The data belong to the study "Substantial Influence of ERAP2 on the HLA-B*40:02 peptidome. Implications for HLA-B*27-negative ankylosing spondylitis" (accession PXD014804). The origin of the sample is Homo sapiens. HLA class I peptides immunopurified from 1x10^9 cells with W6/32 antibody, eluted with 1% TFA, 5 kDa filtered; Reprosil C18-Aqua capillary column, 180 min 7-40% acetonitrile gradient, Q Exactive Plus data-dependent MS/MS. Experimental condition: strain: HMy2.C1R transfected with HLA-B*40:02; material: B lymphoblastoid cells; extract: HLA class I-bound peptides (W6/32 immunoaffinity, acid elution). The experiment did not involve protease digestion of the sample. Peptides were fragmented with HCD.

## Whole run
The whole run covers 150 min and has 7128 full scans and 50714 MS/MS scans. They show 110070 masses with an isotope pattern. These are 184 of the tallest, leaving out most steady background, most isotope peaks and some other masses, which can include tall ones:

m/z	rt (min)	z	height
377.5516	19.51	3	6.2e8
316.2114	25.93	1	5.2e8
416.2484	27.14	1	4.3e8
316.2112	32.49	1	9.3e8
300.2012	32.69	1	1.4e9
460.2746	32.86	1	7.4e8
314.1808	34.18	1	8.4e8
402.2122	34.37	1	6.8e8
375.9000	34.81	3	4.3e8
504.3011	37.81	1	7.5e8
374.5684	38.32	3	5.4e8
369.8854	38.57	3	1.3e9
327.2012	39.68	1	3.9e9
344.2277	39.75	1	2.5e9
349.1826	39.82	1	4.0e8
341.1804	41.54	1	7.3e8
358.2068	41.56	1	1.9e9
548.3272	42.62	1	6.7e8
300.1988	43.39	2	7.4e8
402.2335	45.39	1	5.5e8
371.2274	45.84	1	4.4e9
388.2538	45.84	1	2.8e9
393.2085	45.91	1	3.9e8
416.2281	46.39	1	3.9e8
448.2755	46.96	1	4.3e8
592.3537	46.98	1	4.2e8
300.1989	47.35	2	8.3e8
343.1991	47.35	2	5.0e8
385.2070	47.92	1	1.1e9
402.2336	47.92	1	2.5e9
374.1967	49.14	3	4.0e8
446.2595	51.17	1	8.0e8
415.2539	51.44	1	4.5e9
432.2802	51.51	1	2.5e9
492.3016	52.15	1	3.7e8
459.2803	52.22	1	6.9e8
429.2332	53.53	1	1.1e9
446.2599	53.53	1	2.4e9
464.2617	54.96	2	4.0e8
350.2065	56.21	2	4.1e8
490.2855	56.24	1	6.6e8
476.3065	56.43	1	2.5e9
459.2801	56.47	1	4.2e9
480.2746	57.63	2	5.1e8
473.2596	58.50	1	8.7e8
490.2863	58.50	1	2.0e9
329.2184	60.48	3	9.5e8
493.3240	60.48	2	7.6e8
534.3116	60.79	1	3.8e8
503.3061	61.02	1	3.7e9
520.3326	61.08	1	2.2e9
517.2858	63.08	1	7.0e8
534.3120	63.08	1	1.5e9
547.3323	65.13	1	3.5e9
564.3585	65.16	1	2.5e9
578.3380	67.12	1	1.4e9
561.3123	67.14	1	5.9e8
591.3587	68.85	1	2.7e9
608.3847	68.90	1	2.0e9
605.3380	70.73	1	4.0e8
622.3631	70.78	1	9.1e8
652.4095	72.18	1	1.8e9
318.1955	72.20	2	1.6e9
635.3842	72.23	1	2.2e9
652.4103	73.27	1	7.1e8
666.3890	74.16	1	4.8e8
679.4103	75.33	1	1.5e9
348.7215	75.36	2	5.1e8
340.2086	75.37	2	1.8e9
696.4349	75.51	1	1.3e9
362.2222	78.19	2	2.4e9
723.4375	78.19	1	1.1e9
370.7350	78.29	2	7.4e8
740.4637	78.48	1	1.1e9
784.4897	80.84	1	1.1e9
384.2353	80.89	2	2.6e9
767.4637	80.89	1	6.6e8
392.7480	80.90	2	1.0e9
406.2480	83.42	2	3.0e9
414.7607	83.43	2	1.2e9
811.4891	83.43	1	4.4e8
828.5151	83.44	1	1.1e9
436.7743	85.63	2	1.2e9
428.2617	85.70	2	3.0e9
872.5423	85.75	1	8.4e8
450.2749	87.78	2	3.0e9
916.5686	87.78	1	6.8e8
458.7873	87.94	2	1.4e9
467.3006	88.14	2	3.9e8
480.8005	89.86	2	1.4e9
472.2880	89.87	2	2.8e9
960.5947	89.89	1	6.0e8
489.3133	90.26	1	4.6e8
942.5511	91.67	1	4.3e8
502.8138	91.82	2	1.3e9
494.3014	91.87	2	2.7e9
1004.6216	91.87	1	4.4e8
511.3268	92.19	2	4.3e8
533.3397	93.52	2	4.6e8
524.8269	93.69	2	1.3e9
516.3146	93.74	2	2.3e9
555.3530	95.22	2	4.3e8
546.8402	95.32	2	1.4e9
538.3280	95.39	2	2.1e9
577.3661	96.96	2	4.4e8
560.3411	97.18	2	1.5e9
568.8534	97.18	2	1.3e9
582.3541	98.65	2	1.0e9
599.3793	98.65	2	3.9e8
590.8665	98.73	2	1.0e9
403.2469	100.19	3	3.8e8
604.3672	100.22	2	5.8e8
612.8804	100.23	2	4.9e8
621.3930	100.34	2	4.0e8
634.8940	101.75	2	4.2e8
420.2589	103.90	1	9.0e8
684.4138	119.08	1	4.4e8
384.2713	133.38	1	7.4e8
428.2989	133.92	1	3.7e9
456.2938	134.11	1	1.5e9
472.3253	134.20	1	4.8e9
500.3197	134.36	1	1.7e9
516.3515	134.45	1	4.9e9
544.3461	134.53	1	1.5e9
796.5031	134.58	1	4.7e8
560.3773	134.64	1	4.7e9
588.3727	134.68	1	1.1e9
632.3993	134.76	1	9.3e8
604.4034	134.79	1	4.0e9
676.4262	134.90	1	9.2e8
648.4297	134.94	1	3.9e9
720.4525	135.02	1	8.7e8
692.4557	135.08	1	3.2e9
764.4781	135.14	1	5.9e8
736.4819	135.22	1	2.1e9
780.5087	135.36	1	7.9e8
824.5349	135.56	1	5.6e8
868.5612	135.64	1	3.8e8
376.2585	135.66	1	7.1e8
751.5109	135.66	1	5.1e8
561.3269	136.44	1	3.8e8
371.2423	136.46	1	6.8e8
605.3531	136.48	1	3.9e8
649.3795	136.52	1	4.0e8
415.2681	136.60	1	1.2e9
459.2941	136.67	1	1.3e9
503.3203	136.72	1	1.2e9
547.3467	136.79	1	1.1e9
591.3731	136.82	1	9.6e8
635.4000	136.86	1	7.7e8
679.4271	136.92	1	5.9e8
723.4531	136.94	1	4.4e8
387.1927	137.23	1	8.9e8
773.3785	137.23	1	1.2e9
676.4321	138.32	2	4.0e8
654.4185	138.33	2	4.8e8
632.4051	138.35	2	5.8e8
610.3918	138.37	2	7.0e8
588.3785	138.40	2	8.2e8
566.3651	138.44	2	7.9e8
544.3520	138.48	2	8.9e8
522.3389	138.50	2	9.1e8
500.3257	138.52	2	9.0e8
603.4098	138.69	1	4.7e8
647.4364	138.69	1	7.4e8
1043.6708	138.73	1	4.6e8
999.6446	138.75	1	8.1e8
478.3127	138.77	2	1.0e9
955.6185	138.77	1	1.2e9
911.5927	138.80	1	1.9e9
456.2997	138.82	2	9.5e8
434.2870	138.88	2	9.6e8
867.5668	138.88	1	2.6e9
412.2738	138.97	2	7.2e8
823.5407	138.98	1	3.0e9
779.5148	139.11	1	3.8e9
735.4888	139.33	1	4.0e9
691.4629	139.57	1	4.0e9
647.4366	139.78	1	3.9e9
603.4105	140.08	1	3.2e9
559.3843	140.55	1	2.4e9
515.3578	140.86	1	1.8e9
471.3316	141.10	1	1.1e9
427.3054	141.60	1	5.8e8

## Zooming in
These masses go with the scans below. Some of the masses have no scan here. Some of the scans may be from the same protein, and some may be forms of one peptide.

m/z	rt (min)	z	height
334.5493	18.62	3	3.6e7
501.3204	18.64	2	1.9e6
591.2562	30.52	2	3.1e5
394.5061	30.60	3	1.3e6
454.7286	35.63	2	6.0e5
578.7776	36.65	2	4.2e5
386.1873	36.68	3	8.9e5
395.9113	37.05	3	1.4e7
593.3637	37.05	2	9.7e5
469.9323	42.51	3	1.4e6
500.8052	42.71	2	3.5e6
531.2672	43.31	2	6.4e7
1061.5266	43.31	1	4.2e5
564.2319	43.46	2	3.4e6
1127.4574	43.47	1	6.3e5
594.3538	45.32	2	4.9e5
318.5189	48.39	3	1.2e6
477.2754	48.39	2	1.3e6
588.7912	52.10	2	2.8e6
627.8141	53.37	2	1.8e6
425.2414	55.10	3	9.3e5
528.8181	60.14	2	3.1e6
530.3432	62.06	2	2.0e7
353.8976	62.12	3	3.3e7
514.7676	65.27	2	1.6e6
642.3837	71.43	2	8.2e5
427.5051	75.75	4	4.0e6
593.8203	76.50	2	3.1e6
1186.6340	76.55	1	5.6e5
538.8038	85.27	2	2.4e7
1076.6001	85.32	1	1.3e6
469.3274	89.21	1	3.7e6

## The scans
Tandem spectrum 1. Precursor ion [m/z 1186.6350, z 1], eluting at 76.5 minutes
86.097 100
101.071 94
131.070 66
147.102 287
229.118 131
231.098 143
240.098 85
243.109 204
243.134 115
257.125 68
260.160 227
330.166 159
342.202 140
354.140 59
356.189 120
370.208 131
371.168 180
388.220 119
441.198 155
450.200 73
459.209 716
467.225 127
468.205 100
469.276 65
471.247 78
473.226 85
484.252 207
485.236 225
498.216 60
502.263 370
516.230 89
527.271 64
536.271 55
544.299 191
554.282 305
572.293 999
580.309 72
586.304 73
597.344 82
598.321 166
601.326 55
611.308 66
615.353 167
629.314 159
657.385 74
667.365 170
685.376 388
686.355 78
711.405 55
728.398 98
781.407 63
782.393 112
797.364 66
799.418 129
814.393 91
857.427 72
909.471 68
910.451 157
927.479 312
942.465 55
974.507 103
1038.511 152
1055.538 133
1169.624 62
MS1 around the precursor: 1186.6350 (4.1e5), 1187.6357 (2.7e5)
Possible sequences:
  TEVEIINQQL (confident)
From: Microtubule-actin cross-linking factor 1, isoforms 1/2/3/4/5 (MACF1, Q9UPN3)
Fragment matches:
572.293 b5
459.209 b4
685.376 b6
502.263 y4
927.479 b8
554.282 b5-H2O
260.160 y2
484.252 y4-H2O
243.109 internal NQ
544.299 a5
371.168 internal NQQ
667.365 b6-H2O
615.353 y5
598.321 y5-NH3
330.166 b3
910.451 b8-NH3
1038.511 b9-NH3
231.098 b2
342.202 internal VEI
1055.538 b9
370.208 y3-H2O
229.118 internal EV
799.418 b7
388.220 y3
243.134 internal EI
782.393 b7-NH3
86.097 L/I immonium
101.071 Q immonium
471.247 internal EVEI
657.385 a6
909.471 b8-H2O
257.125 internal QQ
469.276 internal IINQ
781.407 b7-H2O
711.405 y6-NH3

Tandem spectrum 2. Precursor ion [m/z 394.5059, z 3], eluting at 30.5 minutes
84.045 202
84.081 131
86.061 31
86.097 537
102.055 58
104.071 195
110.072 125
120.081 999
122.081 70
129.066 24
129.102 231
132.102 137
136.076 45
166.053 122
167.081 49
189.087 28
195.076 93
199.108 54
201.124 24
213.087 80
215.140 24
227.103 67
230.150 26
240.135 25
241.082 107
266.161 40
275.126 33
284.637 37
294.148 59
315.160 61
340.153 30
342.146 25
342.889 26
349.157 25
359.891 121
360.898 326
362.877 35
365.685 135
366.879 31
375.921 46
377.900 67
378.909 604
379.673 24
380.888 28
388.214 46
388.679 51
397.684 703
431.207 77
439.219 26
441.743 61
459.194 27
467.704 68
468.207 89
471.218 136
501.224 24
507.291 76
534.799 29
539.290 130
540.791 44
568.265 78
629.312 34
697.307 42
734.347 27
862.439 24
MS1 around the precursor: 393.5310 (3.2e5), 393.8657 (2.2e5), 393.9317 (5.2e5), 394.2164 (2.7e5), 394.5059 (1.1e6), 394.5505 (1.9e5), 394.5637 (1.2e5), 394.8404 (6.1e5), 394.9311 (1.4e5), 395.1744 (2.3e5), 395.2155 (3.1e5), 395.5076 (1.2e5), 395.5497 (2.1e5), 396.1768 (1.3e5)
Possible sequences:
  [Gln->pyro-Glu]-QEFPEHHKM[Oxidation] (confident)
From: Zinc finger protein 131 (ZNF131, P52739)
Fragment matches:
120.081 F immonium
397.684 y6^2
84.045 a1
471.218 y7^2
365.685 y6-CH4SO^2
84.081 K-NH3 immonium
110.072 H immonium
166.053 y1
241.082 b2
213.087 a2
568.265 y4
431.207 y3
227.103 internal PE
294.148 y2
102.055 E immonium
199.108 internal PE-CO
388.679 y6-H2O^2
697.307 y5
266.161 internal HK
284.637 y4^2
629.312 internal PEHHK
275.126 internal HH
340.153 y5-H2O^2
230.150 y2-CH4SO
439.219 y7-CH4SO^2
349.157 y5^2

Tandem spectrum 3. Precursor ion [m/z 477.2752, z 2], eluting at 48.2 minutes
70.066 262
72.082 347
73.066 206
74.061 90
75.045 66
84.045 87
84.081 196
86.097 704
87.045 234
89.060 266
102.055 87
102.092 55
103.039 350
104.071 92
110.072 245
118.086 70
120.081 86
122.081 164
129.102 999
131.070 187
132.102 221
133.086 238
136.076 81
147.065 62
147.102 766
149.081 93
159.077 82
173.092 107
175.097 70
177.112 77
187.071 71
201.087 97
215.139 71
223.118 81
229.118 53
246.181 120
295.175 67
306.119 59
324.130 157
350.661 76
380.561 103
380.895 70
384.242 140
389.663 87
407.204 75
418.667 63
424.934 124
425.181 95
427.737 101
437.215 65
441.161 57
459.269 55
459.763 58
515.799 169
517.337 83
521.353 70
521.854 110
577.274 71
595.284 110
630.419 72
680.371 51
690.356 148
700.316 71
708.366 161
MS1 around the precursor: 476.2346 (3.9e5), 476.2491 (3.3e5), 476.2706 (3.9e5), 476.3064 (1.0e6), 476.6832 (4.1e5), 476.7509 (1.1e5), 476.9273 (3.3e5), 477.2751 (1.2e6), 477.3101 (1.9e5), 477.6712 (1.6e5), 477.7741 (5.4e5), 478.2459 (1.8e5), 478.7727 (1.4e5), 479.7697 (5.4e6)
Possible sequences:
  GEHLGTLKV (confident)
From: WD repeat-containing protein 35 (WDR35, Q9P2L0)
Fragment matches:
86.097 L/I immonium
72.082 V immonium
110.072 H immonium
84.081 K-NH3 immonium
708.366 b7
324.130 b3
690.356 b7-H2O
384.242 y7^2
246.181 y2
595.284 b6
74.061 T immonium
84.045 E-H2O immonium
102.055 E immonium
517.337 y5
159.077 a2
630.419 y6
187.071 b2
577.274 b6-H2O
118.086 y1
437.215 b4
306.119 b3-H2O
680.371 a7

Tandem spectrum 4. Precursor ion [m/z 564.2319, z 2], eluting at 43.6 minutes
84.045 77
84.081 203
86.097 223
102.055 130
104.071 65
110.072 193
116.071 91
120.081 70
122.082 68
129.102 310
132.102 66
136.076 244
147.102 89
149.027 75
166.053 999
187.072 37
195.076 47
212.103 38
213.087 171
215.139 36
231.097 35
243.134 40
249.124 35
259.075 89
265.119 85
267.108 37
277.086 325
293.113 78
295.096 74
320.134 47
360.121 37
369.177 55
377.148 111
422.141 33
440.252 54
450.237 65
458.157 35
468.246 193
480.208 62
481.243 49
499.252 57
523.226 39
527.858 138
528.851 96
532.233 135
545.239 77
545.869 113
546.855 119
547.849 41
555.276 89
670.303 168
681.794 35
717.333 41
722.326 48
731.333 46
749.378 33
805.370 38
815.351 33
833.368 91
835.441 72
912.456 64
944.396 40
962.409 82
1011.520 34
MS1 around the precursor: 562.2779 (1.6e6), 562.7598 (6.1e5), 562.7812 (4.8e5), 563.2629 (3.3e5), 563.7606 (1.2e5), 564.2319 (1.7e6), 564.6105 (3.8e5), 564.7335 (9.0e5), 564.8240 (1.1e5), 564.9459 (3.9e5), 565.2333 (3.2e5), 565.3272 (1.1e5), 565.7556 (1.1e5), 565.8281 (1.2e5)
Possible sequences:
  [Gln->pyro-Glu]-QEKVSDYEM[Oxidation] (confident)
From: Proliferating cell nuclear antigen (PCNA, P12004)
Fragment matches:
166.053 y1
277.086 y2-H2O
136.076 Y immonium
84.081 K-NH3 immonium
468.246 b4
213.087 a2
670.303 b6
532.233 precursor-CH4SO^2
102.055 E immonium
833.368 b7
555.276 b5
265.119 internal YE-CO
962.409 b8
293.113 internal YE
84.045 a1
295.096 y2
450.237 b4-H2O
369.177 b3
440.252 a4
944.396 b8-H2O
805.370 a7
458.157 y3
231.097 y2-CH4SO
815.351 b7-H2O

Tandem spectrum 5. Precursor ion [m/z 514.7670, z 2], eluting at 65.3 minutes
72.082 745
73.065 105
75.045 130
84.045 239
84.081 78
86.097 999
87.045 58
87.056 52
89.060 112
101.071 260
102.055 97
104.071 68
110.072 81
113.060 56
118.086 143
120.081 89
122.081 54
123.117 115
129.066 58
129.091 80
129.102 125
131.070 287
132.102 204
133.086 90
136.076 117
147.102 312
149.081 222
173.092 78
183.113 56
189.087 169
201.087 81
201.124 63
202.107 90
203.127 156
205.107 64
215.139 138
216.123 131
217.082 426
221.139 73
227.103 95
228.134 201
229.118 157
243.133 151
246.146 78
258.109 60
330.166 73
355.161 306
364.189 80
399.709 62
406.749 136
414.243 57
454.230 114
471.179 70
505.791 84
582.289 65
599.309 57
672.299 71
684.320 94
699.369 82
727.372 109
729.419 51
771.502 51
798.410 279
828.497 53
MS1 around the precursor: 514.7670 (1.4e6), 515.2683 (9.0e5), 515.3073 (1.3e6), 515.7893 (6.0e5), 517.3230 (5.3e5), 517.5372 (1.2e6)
Possible sequences:
  SELPEQVQV (confident)
From: Zinc finger protein 131 (ZNF131, P52739)
Fragment matches:
86.097 L/I immonium
72.082 V immonium
217.082 b2
355.161 internal PEQ
101.071 Q immonium
84.045 E-H2O immonium
228.134 y2-H2O
189.087 a2
229.118 y2-NH3
118.086 y1
454.230 internal PEQV
102.055 E immonium
684.320 b6
699.369 y6
246.146 y2
330.166 b3
582.289 internal PEQVQ

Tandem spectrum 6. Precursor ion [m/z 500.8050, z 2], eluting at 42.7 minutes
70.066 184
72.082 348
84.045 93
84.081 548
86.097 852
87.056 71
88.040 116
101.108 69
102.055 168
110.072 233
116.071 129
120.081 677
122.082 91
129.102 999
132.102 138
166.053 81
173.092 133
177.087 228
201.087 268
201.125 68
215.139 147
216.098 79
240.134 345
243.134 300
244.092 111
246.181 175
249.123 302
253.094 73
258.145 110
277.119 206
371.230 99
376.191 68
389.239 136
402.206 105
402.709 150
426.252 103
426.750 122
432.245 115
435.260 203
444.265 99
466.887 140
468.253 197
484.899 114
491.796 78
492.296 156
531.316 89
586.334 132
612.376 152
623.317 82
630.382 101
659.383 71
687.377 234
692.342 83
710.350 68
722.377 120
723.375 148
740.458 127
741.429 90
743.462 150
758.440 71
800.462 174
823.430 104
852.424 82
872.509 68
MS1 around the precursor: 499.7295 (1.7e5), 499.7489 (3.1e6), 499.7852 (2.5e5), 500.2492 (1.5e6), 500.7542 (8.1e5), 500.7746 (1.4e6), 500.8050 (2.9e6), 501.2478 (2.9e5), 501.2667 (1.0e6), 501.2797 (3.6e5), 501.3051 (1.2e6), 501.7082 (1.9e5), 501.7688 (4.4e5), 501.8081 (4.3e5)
Possible sequences:
  KEILQKEL (leaning)
  KELIQKEL (doubtful)
Leucine and isoleucine cannot be told apart here.
From: Centromere protein F (CENPF, P49454) (or a close relative)
Fragment matches under the best match:
86.097 L/I immonium
84.081 K-NH3 immonium
240.134 b2-H2O
243.134 y2-H2O
435.260 b7^2
102.055 E immonium
492.296 precursor-NH3^2
612.376 b5
743.462 y6
132.102 y1
389.239 y3
740.458 b6
426.750 b7-NH3^2
258.145 b2
426.252 b7-H2O^2
630.382 y5
371.230 b3
84.045 E-H2O immonium
491.796 precursor-H2O^2
101.108 a1
872.509 y7

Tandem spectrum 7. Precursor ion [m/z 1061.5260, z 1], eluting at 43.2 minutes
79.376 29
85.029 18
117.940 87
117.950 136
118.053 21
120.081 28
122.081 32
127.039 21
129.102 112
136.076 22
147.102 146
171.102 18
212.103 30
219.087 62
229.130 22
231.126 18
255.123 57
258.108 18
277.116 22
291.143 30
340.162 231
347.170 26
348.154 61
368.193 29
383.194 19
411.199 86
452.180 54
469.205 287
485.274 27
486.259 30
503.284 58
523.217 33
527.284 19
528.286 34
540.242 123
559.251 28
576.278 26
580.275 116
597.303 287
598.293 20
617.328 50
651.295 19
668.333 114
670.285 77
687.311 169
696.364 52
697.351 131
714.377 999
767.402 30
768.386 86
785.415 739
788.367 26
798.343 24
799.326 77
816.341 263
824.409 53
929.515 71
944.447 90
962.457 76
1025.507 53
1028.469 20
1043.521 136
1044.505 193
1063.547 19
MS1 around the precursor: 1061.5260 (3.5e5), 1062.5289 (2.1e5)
Possible sequences:
  FEAPNQEKV (confident)
From: Proliferating cell nuclear antigen (PCNA, P12004)
Fragment matches:
714.377 y6
785.415 y7
597.303 internal PNQEK
469.205 internal PNQE
816.341 b7
340.162 internal PNQ
1044.505 precursor-NH3
687.311 b6
1043.521 precursor-H2O
697.351 y6-NH3
944.447 b8
411.199 internal APNQ
768.386 y7-NH3
799.326 b7-NH3
670.285 b6-NH3
348.154 b3
503.284 y4
696.364 y6-H2O
617.328 y5
767.402 y7-H2O
486.259 y4-NH3
212.103 internal PN
559.251 b5
120.081 F immonium
485.274 y4-H2O
798.343 b7-H2O
277.116 b2
258.108 internal QE

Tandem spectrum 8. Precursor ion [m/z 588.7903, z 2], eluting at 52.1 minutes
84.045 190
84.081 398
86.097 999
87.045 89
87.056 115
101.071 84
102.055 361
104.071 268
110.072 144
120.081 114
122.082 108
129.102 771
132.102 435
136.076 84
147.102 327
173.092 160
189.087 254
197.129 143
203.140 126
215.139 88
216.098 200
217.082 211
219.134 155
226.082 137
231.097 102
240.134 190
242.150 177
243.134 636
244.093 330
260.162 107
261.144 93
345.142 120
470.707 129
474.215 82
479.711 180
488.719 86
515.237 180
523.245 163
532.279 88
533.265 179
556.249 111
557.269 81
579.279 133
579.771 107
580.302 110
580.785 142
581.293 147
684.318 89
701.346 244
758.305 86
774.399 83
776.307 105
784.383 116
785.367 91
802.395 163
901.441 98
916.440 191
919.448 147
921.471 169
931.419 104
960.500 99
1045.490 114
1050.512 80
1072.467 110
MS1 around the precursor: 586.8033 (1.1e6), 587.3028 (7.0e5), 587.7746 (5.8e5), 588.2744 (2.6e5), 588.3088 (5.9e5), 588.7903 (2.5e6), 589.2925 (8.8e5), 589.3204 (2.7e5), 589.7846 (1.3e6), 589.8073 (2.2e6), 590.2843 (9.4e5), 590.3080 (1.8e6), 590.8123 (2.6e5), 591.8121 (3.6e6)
Possible sequences:
  SEKENLTNEL (fairly confident)
From: Centromere protein F (CENPF, P49454)
Fragment matches:
86.097 L/I immonium
243.134 y2-H2O
132.102 y1
84.081 K-NH3 immonium
102.055 E immonium
189.087 a2
701.346 b6
217.082 b2
916.440 b8
84.045 E-H2O immonium
523.245 b9^2
802.395 b7
345.142 internal TNE
784.383 b7-H2O
87.056 N immonium
1045.490 b9
960.500 y8
261.144 y2
785.367 b7-NH3
684.318 b6-NH3
774.399 a7
474.215 b4

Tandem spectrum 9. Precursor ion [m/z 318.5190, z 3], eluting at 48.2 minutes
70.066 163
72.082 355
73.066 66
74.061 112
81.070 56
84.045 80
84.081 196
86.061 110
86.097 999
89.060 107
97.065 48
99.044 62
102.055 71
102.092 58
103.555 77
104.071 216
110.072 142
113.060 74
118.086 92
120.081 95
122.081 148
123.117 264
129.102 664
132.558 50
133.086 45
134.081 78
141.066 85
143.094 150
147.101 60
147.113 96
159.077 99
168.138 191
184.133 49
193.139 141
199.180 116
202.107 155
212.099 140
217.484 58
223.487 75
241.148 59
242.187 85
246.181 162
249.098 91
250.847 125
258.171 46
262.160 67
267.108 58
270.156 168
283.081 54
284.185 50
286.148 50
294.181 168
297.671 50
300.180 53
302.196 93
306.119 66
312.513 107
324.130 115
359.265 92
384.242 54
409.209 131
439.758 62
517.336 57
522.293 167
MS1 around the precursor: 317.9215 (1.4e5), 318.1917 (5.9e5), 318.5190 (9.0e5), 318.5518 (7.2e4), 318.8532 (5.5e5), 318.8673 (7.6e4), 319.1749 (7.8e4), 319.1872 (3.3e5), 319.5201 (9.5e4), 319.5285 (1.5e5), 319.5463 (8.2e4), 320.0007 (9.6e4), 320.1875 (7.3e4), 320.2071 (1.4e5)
Same neutral mass as scan 3, at another charge and at about the same time. Shared peaks include scan 3's b3, y1, y2, y5 and y7^2.
Possible sequences:
  GEHLGTLKV (confident)
From: WD repeat-containing protein 35 (WDR35, Q9P2L0)
Fragment matches:
86.097 L/I immonium
72.082 V immonium
84.081 K-NH3 immonium
246.181 y2
110.072 H immonium
324.130 b3
74.061 T immonium
312.513 precursor-H2O^3
159.077 a2
118.086 y1
359.265 y3
84.045 E-H2O immonium
102.055 E immonium
306.119 b3-H2O
439.758 y8-H2O^2
517.336 y5
384.242 y7^2

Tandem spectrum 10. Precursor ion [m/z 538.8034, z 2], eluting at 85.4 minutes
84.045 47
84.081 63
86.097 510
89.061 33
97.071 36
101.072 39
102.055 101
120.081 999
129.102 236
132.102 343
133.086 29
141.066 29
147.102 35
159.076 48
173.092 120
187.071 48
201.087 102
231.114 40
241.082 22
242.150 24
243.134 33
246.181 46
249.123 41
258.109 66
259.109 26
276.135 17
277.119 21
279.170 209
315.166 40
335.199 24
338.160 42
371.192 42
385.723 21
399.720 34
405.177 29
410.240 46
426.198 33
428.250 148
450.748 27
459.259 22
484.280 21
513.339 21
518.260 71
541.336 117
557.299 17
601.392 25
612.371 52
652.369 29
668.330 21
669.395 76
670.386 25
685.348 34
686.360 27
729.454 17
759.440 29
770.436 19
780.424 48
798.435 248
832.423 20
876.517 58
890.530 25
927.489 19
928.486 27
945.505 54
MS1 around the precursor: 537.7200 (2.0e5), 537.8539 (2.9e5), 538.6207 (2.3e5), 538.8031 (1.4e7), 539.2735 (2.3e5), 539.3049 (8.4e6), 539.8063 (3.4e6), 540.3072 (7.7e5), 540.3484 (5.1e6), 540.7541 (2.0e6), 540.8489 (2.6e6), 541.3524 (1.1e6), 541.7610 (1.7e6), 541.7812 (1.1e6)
Possible sequences:
  GEKIIQEFL (confident)
From: DNA mismatch repair protein Msh2 (MSH2, P43246)
Fragment matches:
120.081 F immonium
86.097 L/I immonium
132.102 y1
798.435 b7
279.170 y2
428.250 b4
541.336 b5
102.055 E immonium
669.395 b6
518.260 y4-H2O
258.109 internal QE
84.081 K-NH3 immonium
945.505 b8
187.071 b2
780.424 b7-H2O
159.076 a2
84.045 E-H2O immonium
410.240 b4-H2O
371.192 internal IQE
249.123 internal EF-CO
315.166 b3
101.072 Q immonium
399.720 b7^2
405.177 internal QEF
652.369 b6-NH3
259.109 internal EF-H2O
890.530 y7
242.150 internal IQ
335.199 b6^2
513.339 a5
277.119 internal EF
770.436 a7
927.489 b8-H2O

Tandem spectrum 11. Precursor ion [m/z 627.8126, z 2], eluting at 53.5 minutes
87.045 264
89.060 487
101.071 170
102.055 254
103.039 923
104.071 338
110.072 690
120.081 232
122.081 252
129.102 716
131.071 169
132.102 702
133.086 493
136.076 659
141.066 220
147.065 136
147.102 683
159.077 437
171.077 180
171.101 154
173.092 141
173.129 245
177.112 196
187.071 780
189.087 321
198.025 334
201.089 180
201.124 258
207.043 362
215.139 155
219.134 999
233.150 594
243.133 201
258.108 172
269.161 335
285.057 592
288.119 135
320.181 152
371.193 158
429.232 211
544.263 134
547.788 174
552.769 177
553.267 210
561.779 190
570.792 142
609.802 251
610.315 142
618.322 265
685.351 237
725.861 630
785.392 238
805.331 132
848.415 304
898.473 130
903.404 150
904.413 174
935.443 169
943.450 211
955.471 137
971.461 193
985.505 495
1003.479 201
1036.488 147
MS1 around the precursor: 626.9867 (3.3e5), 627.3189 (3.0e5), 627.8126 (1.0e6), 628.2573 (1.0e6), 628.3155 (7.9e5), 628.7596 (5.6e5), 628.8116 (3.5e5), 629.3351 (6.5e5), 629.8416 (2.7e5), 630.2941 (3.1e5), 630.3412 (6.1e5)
Possible sequences:
  GELKEQYSTSL (confident)
From: Microtubule-actin cross-linking factor 1, isoforms 1/2/3/4/5 (MACF1, Q9UPN3)
Fragment matches:
219.134 y2
187.071 b2
132.102 y1
136.076 Y immonium
159.077 a2
848.415 b7
201.124 y2-H2O
102.055 E immonium
685.351 b6
553.267 b10-H2O^2
101.071 Q immonium
935.443 b8
320.181 y3
1036.488 b9
955.471 y8

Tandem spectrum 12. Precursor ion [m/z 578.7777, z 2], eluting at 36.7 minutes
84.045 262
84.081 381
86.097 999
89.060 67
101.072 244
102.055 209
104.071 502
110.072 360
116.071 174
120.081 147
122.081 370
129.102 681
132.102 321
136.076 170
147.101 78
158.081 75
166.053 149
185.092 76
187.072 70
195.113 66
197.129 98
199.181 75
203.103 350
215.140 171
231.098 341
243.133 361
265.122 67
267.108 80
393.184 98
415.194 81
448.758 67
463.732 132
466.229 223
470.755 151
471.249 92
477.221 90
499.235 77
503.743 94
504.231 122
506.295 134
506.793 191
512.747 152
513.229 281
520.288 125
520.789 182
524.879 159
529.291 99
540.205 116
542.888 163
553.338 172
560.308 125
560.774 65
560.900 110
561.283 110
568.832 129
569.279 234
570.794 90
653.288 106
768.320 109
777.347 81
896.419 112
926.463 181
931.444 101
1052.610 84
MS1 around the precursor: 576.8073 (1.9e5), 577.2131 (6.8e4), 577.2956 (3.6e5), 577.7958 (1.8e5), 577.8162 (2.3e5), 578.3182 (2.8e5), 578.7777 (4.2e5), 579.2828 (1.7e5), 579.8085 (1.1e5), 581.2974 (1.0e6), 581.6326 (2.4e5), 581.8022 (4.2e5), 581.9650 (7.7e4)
Possible sequences:
  TEDGHIDKEL (confident)
From: Copper homeostasis protein cutC homolog (CUTC, Q9NTM9)
Fragment matches:
86.097 L/I immonium
84.081 K-NH3 immonium
243.133 y2-H2O
110.072 H immonium
203.103 a2
231.098 b2
132.102 y1
513.229 b9^2
84.045 E-H2O immonium
102.055 E immonium
926.463 y8
463.732 y8^2
504.231 b9-H2O^2
540.205 b5
896.419 b8
768.320 b7
653.288 b6

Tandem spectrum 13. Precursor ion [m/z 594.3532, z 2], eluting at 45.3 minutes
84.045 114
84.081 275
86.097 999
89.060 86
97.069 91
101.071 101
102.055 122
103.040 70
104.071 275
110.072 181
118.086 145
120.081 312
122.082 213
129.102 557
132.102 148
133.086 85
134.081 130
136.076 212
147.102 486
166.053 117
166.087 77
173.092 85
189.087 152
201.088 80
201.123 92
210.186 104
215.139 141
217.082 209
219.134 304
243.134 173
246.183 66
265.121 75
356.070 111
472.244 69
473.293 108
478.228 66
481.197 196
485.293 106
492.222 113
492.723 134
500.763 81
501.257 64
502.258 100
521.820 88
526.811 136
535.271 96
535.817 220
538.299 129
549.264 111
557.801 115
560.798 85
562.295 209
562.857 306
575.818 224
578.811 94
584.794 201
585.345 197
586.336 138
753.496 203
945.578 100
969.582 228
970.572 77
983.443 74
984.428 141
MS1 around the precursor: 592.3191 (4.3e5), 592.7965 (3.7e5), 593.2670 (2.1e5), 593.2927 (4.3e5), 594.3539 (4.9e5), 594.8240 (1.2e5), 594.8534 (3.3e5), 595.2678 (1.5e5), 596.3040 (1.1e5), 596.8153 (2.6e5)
Possible sequences:
  IEKRIISETV (fairly confident)
From: Microtubule-actin cross-linking factor 1, isoforms 1/2/3/4/5 (MACF1, Q9UPN3)
Fragment matches:
86.097 L/I immonium
219.134 y2
84.081 K-NH3 immonium
969.582 b8
535.817 b9^2
753.496 b6
585.345 precursor-H2O^2
243.134 b2
118.086 y1
215.139 a2
526.811 b9-H2O^2
102.055 E immonium
84.045 E-H2O immonium
473.293 y8^2
485.293 b8^2
945.578 y8
201.123 y2-H2O

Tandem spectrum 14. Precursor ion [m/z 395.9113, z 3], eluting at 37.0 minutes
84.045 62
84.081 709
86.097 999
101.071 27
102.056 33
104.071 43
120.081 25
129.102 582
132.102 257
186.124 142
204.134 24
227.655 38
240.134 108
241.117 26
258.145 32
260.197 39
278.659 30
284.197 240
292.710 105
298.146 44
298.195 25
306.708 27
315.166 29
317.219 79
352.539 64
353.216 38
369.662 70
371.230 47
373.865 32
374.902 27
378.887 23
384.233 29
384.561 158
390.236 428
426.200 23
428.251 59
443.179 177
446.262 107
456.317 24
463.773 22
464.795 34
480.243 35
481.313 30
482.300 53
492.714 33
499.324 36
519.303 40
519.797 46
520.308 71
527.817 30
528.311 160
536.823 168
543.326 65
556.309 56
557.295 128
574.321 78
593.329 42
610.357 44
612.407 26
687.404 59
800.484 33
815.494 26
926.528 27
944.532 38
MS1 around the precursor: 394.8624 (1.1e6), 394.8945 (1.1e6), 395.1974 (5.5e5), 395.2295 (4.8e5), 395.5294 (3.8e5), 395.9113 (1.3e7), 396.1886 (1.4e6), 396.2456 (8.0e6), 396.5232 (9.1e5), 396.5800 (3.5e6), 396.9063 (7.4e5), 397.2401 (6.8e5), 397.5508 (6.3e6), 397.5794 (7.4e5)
Possible sequences:
  KEKLIQEGKL (confident)
From: NADH dehydrogenase [ubiquinone] 1 beta subcomplex subunit 4 (NDUFB4, O95168)
Fragment matches:
86.097 L/I immonium
84.081 K-NH3 immonium
390.236 precursor-NH3^3
132.102 y1
186.124 internal GK
557.295 y5-NH3
240.134 b2-H2O
446.262 y4
317.219 y3
574.321 y5
520.308 y9-H2O^2
84.045 E-H2O immonium
428.251 y4-H2O
687.404 y6
556.309 y5-H2O
482.300 b4-NH3
371.230 internal EKL
519.303 b9-NH3^2
260.197 y2
353.216 y9^3
499.324 b4
464.795 y8^2
102.056 E immonium
800.484 y7
258.145 b2
527.817 b9^2
481.313 b4-H2O
278.659 y5-H2O^2
315.166 internal EGK
101.071 Q immonium
306.708 b5^2
926.528 b8
612.407 b5
241.117 b2-NH3
298.195 b5-NH3^2
463.773 b8^2

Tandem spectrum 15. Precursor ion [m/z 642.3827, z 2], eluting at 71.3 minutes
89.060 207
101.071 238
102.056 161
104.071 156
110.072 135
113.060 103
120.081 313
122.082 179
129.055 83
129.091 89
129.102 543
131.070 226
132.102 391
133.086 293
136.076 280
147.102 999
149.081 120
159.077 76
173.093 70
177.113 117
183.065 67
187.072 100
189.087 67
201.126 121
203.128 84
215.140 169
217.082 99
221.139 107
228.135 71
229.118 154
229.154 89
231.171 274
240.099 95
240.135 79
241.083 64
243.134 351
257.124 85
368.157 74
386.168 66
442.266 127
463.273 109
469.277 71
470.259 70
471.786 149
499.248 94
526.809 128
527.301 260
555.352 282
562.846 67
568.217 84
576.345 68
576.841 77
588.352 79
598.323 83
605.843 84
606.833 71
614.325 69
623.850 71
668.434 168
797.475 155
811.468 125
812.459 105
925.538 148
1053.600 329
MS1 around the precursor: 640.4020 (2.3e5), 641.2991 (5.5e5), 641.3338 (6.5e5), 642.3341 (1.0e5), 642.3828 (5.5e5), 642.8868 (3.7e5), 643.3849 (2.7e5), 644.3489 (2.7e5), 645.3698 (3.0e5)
Possible sequences:
  IEKAILEQQVL (confident)
From: Microtubule-actin cross-linking factor 1, isoforms 1/2/3/4/5 (MACF1, Q9UPN3)
Fragment matches:
132.102 y1
243.134 b2
1053.600 b9
555.352 b5
231.171 y2
527.301 b9^2
101.071 Q immonium
215.140 a2
668.434 b6
102.056 E immonium
797.475 b7
925.538 b8
442.266 b4
463.273 b8^2
598.323 y5-H2O
576.841 b10^2
368.157 internal EQQ-H2O
469.277 y4-H2O
470.259 y4-NH3
386.168 internal EQQ

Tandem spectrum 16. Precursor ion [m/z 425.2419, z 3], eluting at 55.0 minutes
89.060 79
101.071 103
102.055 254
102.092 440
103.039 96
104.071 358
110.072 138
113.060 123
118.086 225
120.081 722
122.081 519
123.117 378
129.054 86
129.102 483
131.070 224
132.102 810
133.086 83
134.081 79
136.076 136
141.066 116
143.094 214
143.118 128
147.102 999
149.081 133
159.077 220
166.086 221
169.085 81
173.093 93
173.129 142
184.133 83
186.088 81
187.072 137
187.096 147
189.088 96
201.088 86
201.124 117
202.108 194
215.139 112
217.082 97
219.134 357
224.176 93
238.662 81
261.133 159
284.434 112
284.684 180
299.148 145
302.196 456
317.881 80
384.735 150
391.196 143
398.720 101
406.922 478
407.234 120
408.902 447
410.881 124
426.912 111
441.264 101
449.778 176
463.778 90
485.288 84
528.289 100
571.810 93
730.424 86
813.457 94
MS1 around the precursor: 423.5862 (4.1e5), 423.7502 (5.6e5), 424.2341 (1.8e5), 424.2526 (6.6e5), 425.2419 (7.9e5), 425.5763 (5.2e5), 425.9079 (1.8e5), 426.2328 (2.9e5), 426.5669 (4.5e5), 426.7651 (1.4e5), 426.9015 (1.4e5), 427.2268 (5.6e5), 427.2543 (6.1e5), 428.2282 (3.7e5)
Possible sequences:
  REKITGQLESL (leaning)
From: Microtubule-actin cross-linking factor 1, isoforms 1/2/3/4/5 (MACF1, Q9UPN3), if the peptide is right
Fragment matches:
132.102 y1
219.134 y2
102.055 E immonium
407.234 b7^2
201.124 y2-H2O
101.071 Q immonium
398.720 b7-NH3^2
528.289 b9^2
813.457 b7
571.810 b10^2
463.778 b8^2

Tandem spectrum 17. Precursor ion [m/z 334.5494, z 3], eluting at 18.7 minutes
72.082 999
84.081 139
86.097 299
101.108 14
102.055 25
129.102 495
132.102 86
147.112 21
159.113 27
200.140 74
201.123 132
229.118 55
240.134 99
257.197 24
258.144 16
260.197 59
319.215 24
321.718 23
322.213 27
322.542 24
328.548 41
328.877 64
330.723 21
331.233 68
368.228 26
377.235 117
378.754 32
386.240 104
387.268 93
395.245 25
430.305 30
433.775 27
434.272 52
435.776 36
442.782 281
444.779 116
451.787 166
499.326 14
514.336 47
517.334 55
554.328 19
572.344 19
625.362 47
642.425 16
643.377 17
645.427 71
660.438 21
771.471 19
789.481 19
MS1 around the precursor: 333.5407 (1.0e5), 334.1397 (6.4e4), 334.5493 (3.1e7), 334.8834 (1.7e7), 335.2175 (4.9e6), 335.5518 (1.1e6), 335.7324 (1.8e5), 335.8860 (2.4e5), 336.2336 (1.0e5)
Possible sequences:
  VEKKSVAKL (confident)
From: Proteasome subunit alpha type-7 (PSMA7, O14818) (or a close relative)
Fragment matches:
72.082 V immonium
86.097 L/I immonium
442.782 y8-H2O^2
451.787 y8^2
84.081 K-NH3 immonium
201.123 a2
386.240 internal EKK
240.134 internal EK-H2O
387.268 y7^2
132.102 y1
200.140 internal AK
645.427 y6
331.233 y3
328.877 precursor-NH3^3
260.197 y2
517.334 y5
229.118 b2
328.548 precursor-H2O^3
435.776 b8^2
378.754 y7-NH3^2
430.305 y4
368.228 internal EKK-H2O
102.055 E immonium
257.197 internal KK
554.328 b5-H2O
572.344 b5
258.144 internal EK
499.326 y5-H2O
101.108 K immonium

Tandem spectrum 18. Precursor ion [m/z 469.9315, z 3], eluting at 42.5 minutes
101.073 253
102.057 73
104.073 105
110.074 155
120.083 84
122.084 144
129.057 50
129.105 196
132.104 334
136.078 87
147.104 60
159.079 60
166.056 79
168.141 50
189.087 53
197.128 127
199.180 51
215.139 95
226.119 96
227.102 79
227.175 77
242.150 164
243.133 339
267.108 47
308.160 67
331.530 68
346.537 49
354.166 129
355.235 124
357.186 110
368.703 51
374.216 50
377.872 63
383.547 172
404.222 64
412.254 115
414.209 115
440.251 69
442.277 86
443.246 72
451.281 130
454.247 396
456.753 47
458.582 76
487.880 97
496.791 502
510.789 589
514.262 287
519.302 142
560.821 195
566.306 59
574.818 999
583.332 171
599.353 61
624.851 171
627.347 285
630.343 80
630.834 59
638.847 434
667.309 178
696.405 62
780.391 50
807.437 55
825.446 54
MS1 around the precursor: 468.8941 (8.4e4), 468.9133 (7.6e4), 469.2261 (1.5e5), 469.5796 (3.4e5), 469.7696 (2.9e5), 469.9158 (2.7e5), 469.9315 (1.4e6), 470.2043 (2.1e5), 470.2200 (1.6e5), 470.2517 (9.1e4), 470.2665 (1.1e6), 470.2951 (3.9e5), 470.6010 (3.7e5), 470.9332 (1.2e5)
Possible sequences: unassigned

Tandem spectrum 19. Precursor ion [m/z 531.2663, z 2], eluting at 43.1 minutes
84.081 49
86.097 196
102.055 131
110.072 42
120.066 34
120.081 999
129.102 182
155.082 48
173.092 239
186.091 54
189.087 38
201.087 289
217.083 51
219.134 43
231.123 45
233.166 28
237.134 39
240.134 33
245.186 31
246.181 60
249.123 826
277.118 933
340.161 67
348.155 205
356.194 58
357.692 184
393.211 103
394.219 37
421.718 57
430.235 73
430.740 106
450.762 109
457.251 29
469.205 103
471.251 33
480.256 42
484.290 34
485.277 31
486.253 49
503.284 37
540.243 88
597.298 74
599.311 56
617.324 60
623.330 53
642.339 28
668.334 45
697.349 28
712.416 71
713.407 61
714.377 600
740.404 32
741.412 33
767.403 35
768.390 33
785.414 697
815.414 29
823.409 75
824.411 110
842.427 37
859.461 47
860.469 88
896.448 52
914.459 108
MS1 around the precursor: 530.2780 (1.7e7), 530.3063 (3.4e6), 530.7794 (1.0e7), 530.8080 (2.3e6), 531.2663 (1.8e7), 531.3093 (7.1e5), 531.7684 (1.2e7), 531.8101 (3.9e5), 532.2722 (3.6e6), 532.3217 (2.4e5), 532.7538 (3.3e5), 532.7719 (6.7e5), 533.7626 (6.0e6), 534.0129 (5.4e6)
The same neutral mass as scan 7, in a different charge state and at about the same time. Recurring here: scan 7's b2, b3, y4, y5, y6 and y7.
Possible sequences:
  FEAPNQEKV (confident)
From: Proliferating cell nuclear antigen (PCNA, P12004)
Fragment matches:
120.081 F immonium
277.118 b2
249.123 a2
785.414 y7
714.377 y6
201.087 internal EA
173.092 internal EA-CO
348.155 b3
357.692 y6^2
102.055 E immonium
914.459 y8
393.211 y7^2
469.205 internal PNQE
597.298 internal PNQEK
340.161 internal PNQ
246.181 y2
617.324 y5
599.311 y5-H2O
896.448 y8-H2O
84.081 K-NH3 immonium
486.253 y4-NH3
503.284 y4
767.403 y7-H2O
768.390 y7-NH3
697.349 y6-NH3

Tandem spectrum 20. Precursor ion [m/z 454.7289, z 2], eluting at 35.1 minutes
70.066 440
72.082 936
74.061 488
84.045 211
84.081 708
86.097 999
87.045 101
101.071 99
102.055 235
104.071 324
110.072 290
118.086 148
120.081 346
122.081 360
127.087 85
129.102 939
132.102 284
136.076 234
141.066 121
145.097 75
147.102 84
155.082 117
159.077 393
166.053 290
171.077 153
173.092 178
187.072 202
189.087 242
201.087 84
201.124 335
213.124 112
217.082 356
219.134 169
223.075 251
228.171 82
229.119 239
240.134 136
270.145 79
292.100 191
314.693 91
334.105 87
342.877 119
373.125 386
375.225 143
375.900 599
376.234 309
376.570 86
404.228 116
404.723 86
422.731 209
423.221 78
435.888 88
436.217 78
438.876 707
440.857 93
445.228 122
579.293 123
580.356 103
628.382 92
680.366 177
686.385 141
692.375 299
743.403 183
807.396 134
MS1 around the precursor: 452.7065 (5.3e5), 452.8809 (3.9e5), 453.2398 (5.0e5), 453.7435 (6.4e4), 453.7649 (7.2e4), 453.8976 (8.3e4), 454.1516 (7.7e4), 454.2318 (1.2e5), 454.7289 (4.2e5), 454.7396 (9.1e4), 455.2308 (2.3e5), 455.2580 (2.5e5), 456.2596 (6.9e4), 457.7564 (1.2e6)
Possible sequences:
  TDLRVTGM[Oxidation] (confident)
From: N-alpha-acetyltransferase 35, NatC auxiliary subunit (NAA35, Q5VZE5)
Fragment matches:
86.097 L/I immonium
72.082 V immonium
74.061 a1
159.077 y2-CH4SO
217.082 b2
692.375 y6
166.053 y1
223.075 y2
189.087 a2
102.055 y1-CH4SO
422.731 precursor-CH4SO^2
743.403 b7
686.385 b6
807.396 y7
579.293 y5
628.382 y6-CH4SO

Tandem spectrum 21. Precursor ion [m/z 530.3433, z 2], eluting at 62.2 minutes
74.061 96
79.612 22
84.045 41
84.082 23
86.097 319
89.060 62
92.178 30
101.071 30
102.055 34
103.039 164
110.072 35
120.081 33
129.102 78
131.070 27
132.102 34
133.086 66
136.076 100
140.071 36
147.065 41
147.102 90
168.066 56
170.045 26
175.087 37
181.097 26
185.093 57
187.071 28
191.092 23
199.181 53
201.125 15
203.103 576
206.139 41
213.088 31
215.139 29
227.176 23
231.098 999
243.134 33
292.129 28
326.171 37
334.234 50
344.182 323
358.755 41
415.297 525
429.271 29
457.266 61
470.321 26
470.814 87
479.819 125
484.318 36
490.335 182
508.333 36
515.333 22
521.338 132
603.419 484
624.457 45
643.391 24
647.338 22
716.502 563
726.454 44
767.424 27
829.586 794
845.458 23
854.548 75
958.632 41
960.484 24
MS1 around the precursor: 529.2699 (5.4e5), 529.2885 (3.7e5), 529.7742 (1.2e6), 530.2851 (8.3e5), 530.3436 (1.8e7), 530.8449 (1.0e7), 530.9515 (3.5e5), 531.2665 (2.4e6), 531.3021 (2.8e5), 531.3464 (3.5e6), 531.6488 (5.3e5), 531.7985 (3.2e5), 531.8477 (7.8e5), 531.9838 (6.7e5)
Possible sequences:
  TEILIFIIV-[Amidated] (confident)
From: Olfactory receptor 8H2 (OR8H2, Q8N162)
Fragment matches:
231.098 b2
829.586 y7
203.103 a2
716.502 y6
603.419 y5
344.182 b3
86.097 L/I immonium
490.335 y4
521.338 precursor-H2O^2
74.061 a1
457.266 b4
199.181 internal IL-CO
84.045 E-H2O immonium
958.632 y8
326.171 b3-H2O
102.055 E immonium
120.081 F immonium
243.134 internal EI
213.088 b2-H2O
429.271 a4
215.139 internal EI-CO
227.176 internal IL

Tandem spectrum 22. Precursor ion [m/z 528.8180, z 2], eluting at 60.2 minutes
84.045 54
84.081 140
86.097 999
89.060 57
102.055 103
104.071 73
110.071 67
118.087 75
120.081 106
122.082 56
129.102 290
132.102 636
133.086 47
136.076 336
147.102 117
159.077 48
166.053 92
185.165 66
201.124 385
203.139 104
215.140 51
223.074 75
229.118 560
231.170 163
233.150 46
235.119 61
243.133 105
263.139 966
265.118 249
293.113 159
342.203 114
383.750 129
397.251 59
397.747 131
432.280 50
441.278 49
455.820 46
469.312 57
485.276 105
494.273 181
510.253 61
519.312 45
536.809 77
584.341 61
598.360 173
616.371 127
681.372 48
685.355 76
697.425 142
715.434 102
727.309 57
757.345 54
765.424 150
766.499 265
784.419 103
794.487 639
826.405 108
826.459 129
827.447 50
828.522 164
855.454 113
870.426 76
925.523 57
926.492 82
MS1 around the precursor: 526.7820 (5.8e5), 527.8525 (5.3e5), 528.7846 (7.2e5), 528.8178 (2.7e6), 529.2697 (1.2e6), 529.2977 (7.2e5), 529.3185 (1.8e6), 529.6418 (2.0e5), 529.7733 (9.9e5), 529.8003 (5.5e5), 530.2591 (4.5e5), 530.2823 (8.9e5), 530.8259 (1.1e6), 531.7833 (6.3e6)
Possible sequences:
  VEIVKQEVL (confident)
From: Eukaryotic translation initiation factor 4 gamma 3 (EIF4G3, O43432)
Fragment matches:
86.097 L/I immonium
132.102 y1
229.118 b2
201.124 a2
598.360 y5-H2O
828.522 y7
231.170 y2
697.425 b6
84.081 K-NH3 immonium
826.459 b7
616.371 y5
342.203 b3
485.276 internal VKQE
102.055 E immonium
715.434 y6
925.523 b8
469.312 internal IVKQ
84.045 E-H2O immonium
441.278 b4

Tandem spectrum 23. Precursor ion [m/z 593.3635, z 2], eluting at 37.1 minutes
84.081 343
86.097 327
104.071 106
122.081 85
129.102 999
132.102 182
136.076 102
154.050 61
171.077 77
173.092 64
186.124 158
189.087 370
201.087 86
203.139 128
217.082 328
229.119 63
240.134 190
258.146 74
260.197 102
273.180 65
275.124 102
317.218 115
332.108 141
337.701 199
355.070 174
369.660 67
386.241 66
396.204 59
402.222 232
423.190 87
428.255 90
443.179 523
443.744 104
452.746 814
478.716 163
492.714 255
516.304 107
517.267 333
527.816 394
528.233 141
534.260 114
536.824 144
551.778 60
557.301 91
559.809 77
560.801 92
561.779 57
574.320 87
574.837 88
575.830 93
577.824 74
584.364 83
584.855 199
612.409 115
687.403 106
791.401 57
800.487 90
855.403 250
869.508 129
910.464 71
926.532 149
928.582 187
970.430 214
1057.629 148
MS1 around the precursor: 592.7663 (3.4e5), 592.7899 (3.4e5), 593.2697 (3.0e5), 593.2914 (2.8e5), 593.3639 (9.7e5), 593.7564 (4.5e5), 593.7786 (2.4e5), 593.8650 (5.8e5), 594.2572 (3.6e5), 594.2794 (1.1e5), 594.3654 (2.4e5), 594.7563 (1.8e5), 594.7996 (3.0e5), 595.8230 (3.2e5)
The same neutral mass as scan 14, at another charge and at about the same time. Recurring here: that scan's b8, b9^2, y1, y2, y3, y5, y6 and y7.
Possible sequences:
  KEKLIQEGKL (confident)
From: NADH dehydrogenase [ubiquinone] 1 beta subcomplex subunit 4 (NDUFB4, O95168)
Fragment matches:
527.816 b9^2
84.081 K-NH3 immonium
86.097 L/I immonium
584.855 precursor-NH3^2
240.134 b2-H2O
928.582 y8
132.102 y1
926.532 b8
1057.629 y9
869.508 b7
317.218 y3
612.409 b5
687.403 y6
260.197 y2
428.255 y4-H2O
800.487 y7
574.320 y5
584.364 precursor-H2O^2
258.146 b2
386.241 b3
Probable co-eluting peptide: SEDPSHPSM[Oxidation]AL [z=2] - y2 203.139, b2 217.082, b3 332.108, y5 534.260, y8 855.403, y9 970.430

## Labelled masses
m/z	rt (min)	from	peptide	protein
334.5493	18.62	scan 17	VEKKSVAKL	PSMA7 (or a close relative)
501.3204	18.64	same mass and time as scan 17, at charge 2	VEKKSVAKL	PSMA7 (or a close relative)
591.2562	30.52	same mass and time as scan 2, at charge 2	[Gln->pyro-Glu]-QEFPEHHKM[Oxidation]	ZNF131
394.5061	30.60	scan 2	[Gln->pyro-Glu]-QEFPEHHKM[Oxidation]	ZNF131
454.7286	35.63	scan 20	TDLRVTGM[Oxidation]	NAA35
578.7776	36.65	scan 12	TEDGHIDKEL	CUTC
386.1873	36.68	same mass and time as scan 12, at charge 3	TEDGHIDKEL	CUTC
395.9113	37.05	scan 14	KEKLIQEGKL	NDUFB4
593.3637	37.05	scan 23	KEKLIQEGKL	NDUFB4
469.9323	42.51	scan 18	unassigned	-
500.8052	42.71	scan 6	KEILQKEL (I or L uncertain)	CENPF (or a close relative)
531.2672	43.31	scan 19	FEAPNQEKV	PCNA
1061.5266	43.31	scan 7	FEAPNQEKV	PCNA
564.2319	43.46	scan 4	[Gln->pyro-Glu]-QEKVSDYEM[Oxidation]	PCNA
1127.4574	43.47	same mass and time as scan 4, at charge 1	[Gln->pyro-Glu]-QEKVSDYEM[Oxidation]	PCNA
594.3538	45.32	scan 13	IEKRIISETV	MACF1
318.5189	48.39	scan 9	GEHLGTLKV	WDR35
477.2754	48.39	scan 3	GEHLGTLKV	WDR35
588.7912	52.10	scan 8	SEKENLTNEL	CENPF
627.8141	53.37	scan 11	GELKEQYSTSL	MACF1
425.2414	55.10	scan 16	REKITGQLESL (uncertain)	MACF1, if the peptide is right
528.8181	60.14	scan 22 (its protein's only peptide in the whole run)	VEIVKQEVL	EIF4G3 (rests on one peptide)
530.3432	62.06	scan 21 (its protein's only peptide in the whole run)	TEILIFIIV-[Amidated]	OR8H2 (rests on one peptide)
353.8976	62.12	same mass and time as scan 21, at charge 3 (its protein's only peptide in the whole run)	TEILIFIIV-[Amidated]	OR8H2 (rests on one peptide)
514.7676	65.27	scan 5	SELPEQVQV	ZNF131
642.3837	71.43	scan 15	IEKAILEQQVL	MACF1
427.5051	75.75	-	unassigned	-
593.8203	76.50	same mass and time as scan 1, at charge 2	TEVEIINQQL	MACF1
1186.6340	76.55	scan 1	TEVEIINQQL	MACF1
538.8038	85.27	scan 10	GEKIIQEFL	MSH2
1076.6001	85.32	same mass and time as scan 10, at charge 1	GEKIIQEFL	MSH2
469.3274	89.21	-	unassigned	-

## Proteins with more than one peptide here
- Scans 1, 11, 13 and 15: 4 peptides of Microtubule-actin cross-linking factor 1, isoforms 1/2/3/4/5 (MACF1, Q9UPN3). These scans cover residues 1460-1470, 1643-1652, 3857-3867 and 5264-5273 of its 7388 residues. Scan 16 may belong here too.
- Scans 2 and 5: 2 peptides of Zinc finger protein 131 (ZNF131, P52739). These scans cover residues 11-19 and 514-522 of its 623 residues.
- Scans 4, 7 and 19: 2 peptides of Proliferating cell nuclear antigen (PCNA, P12004). These scans cover residues 103-116 of its 261 residues.
- Scans 6 and 8: 2 peptides of Centromere protein F (CENPF, P49454). These scans cover residues 2392-2401 and 2809-2816 of its 3114 residues. 1 of the peptides could also come from a close relative.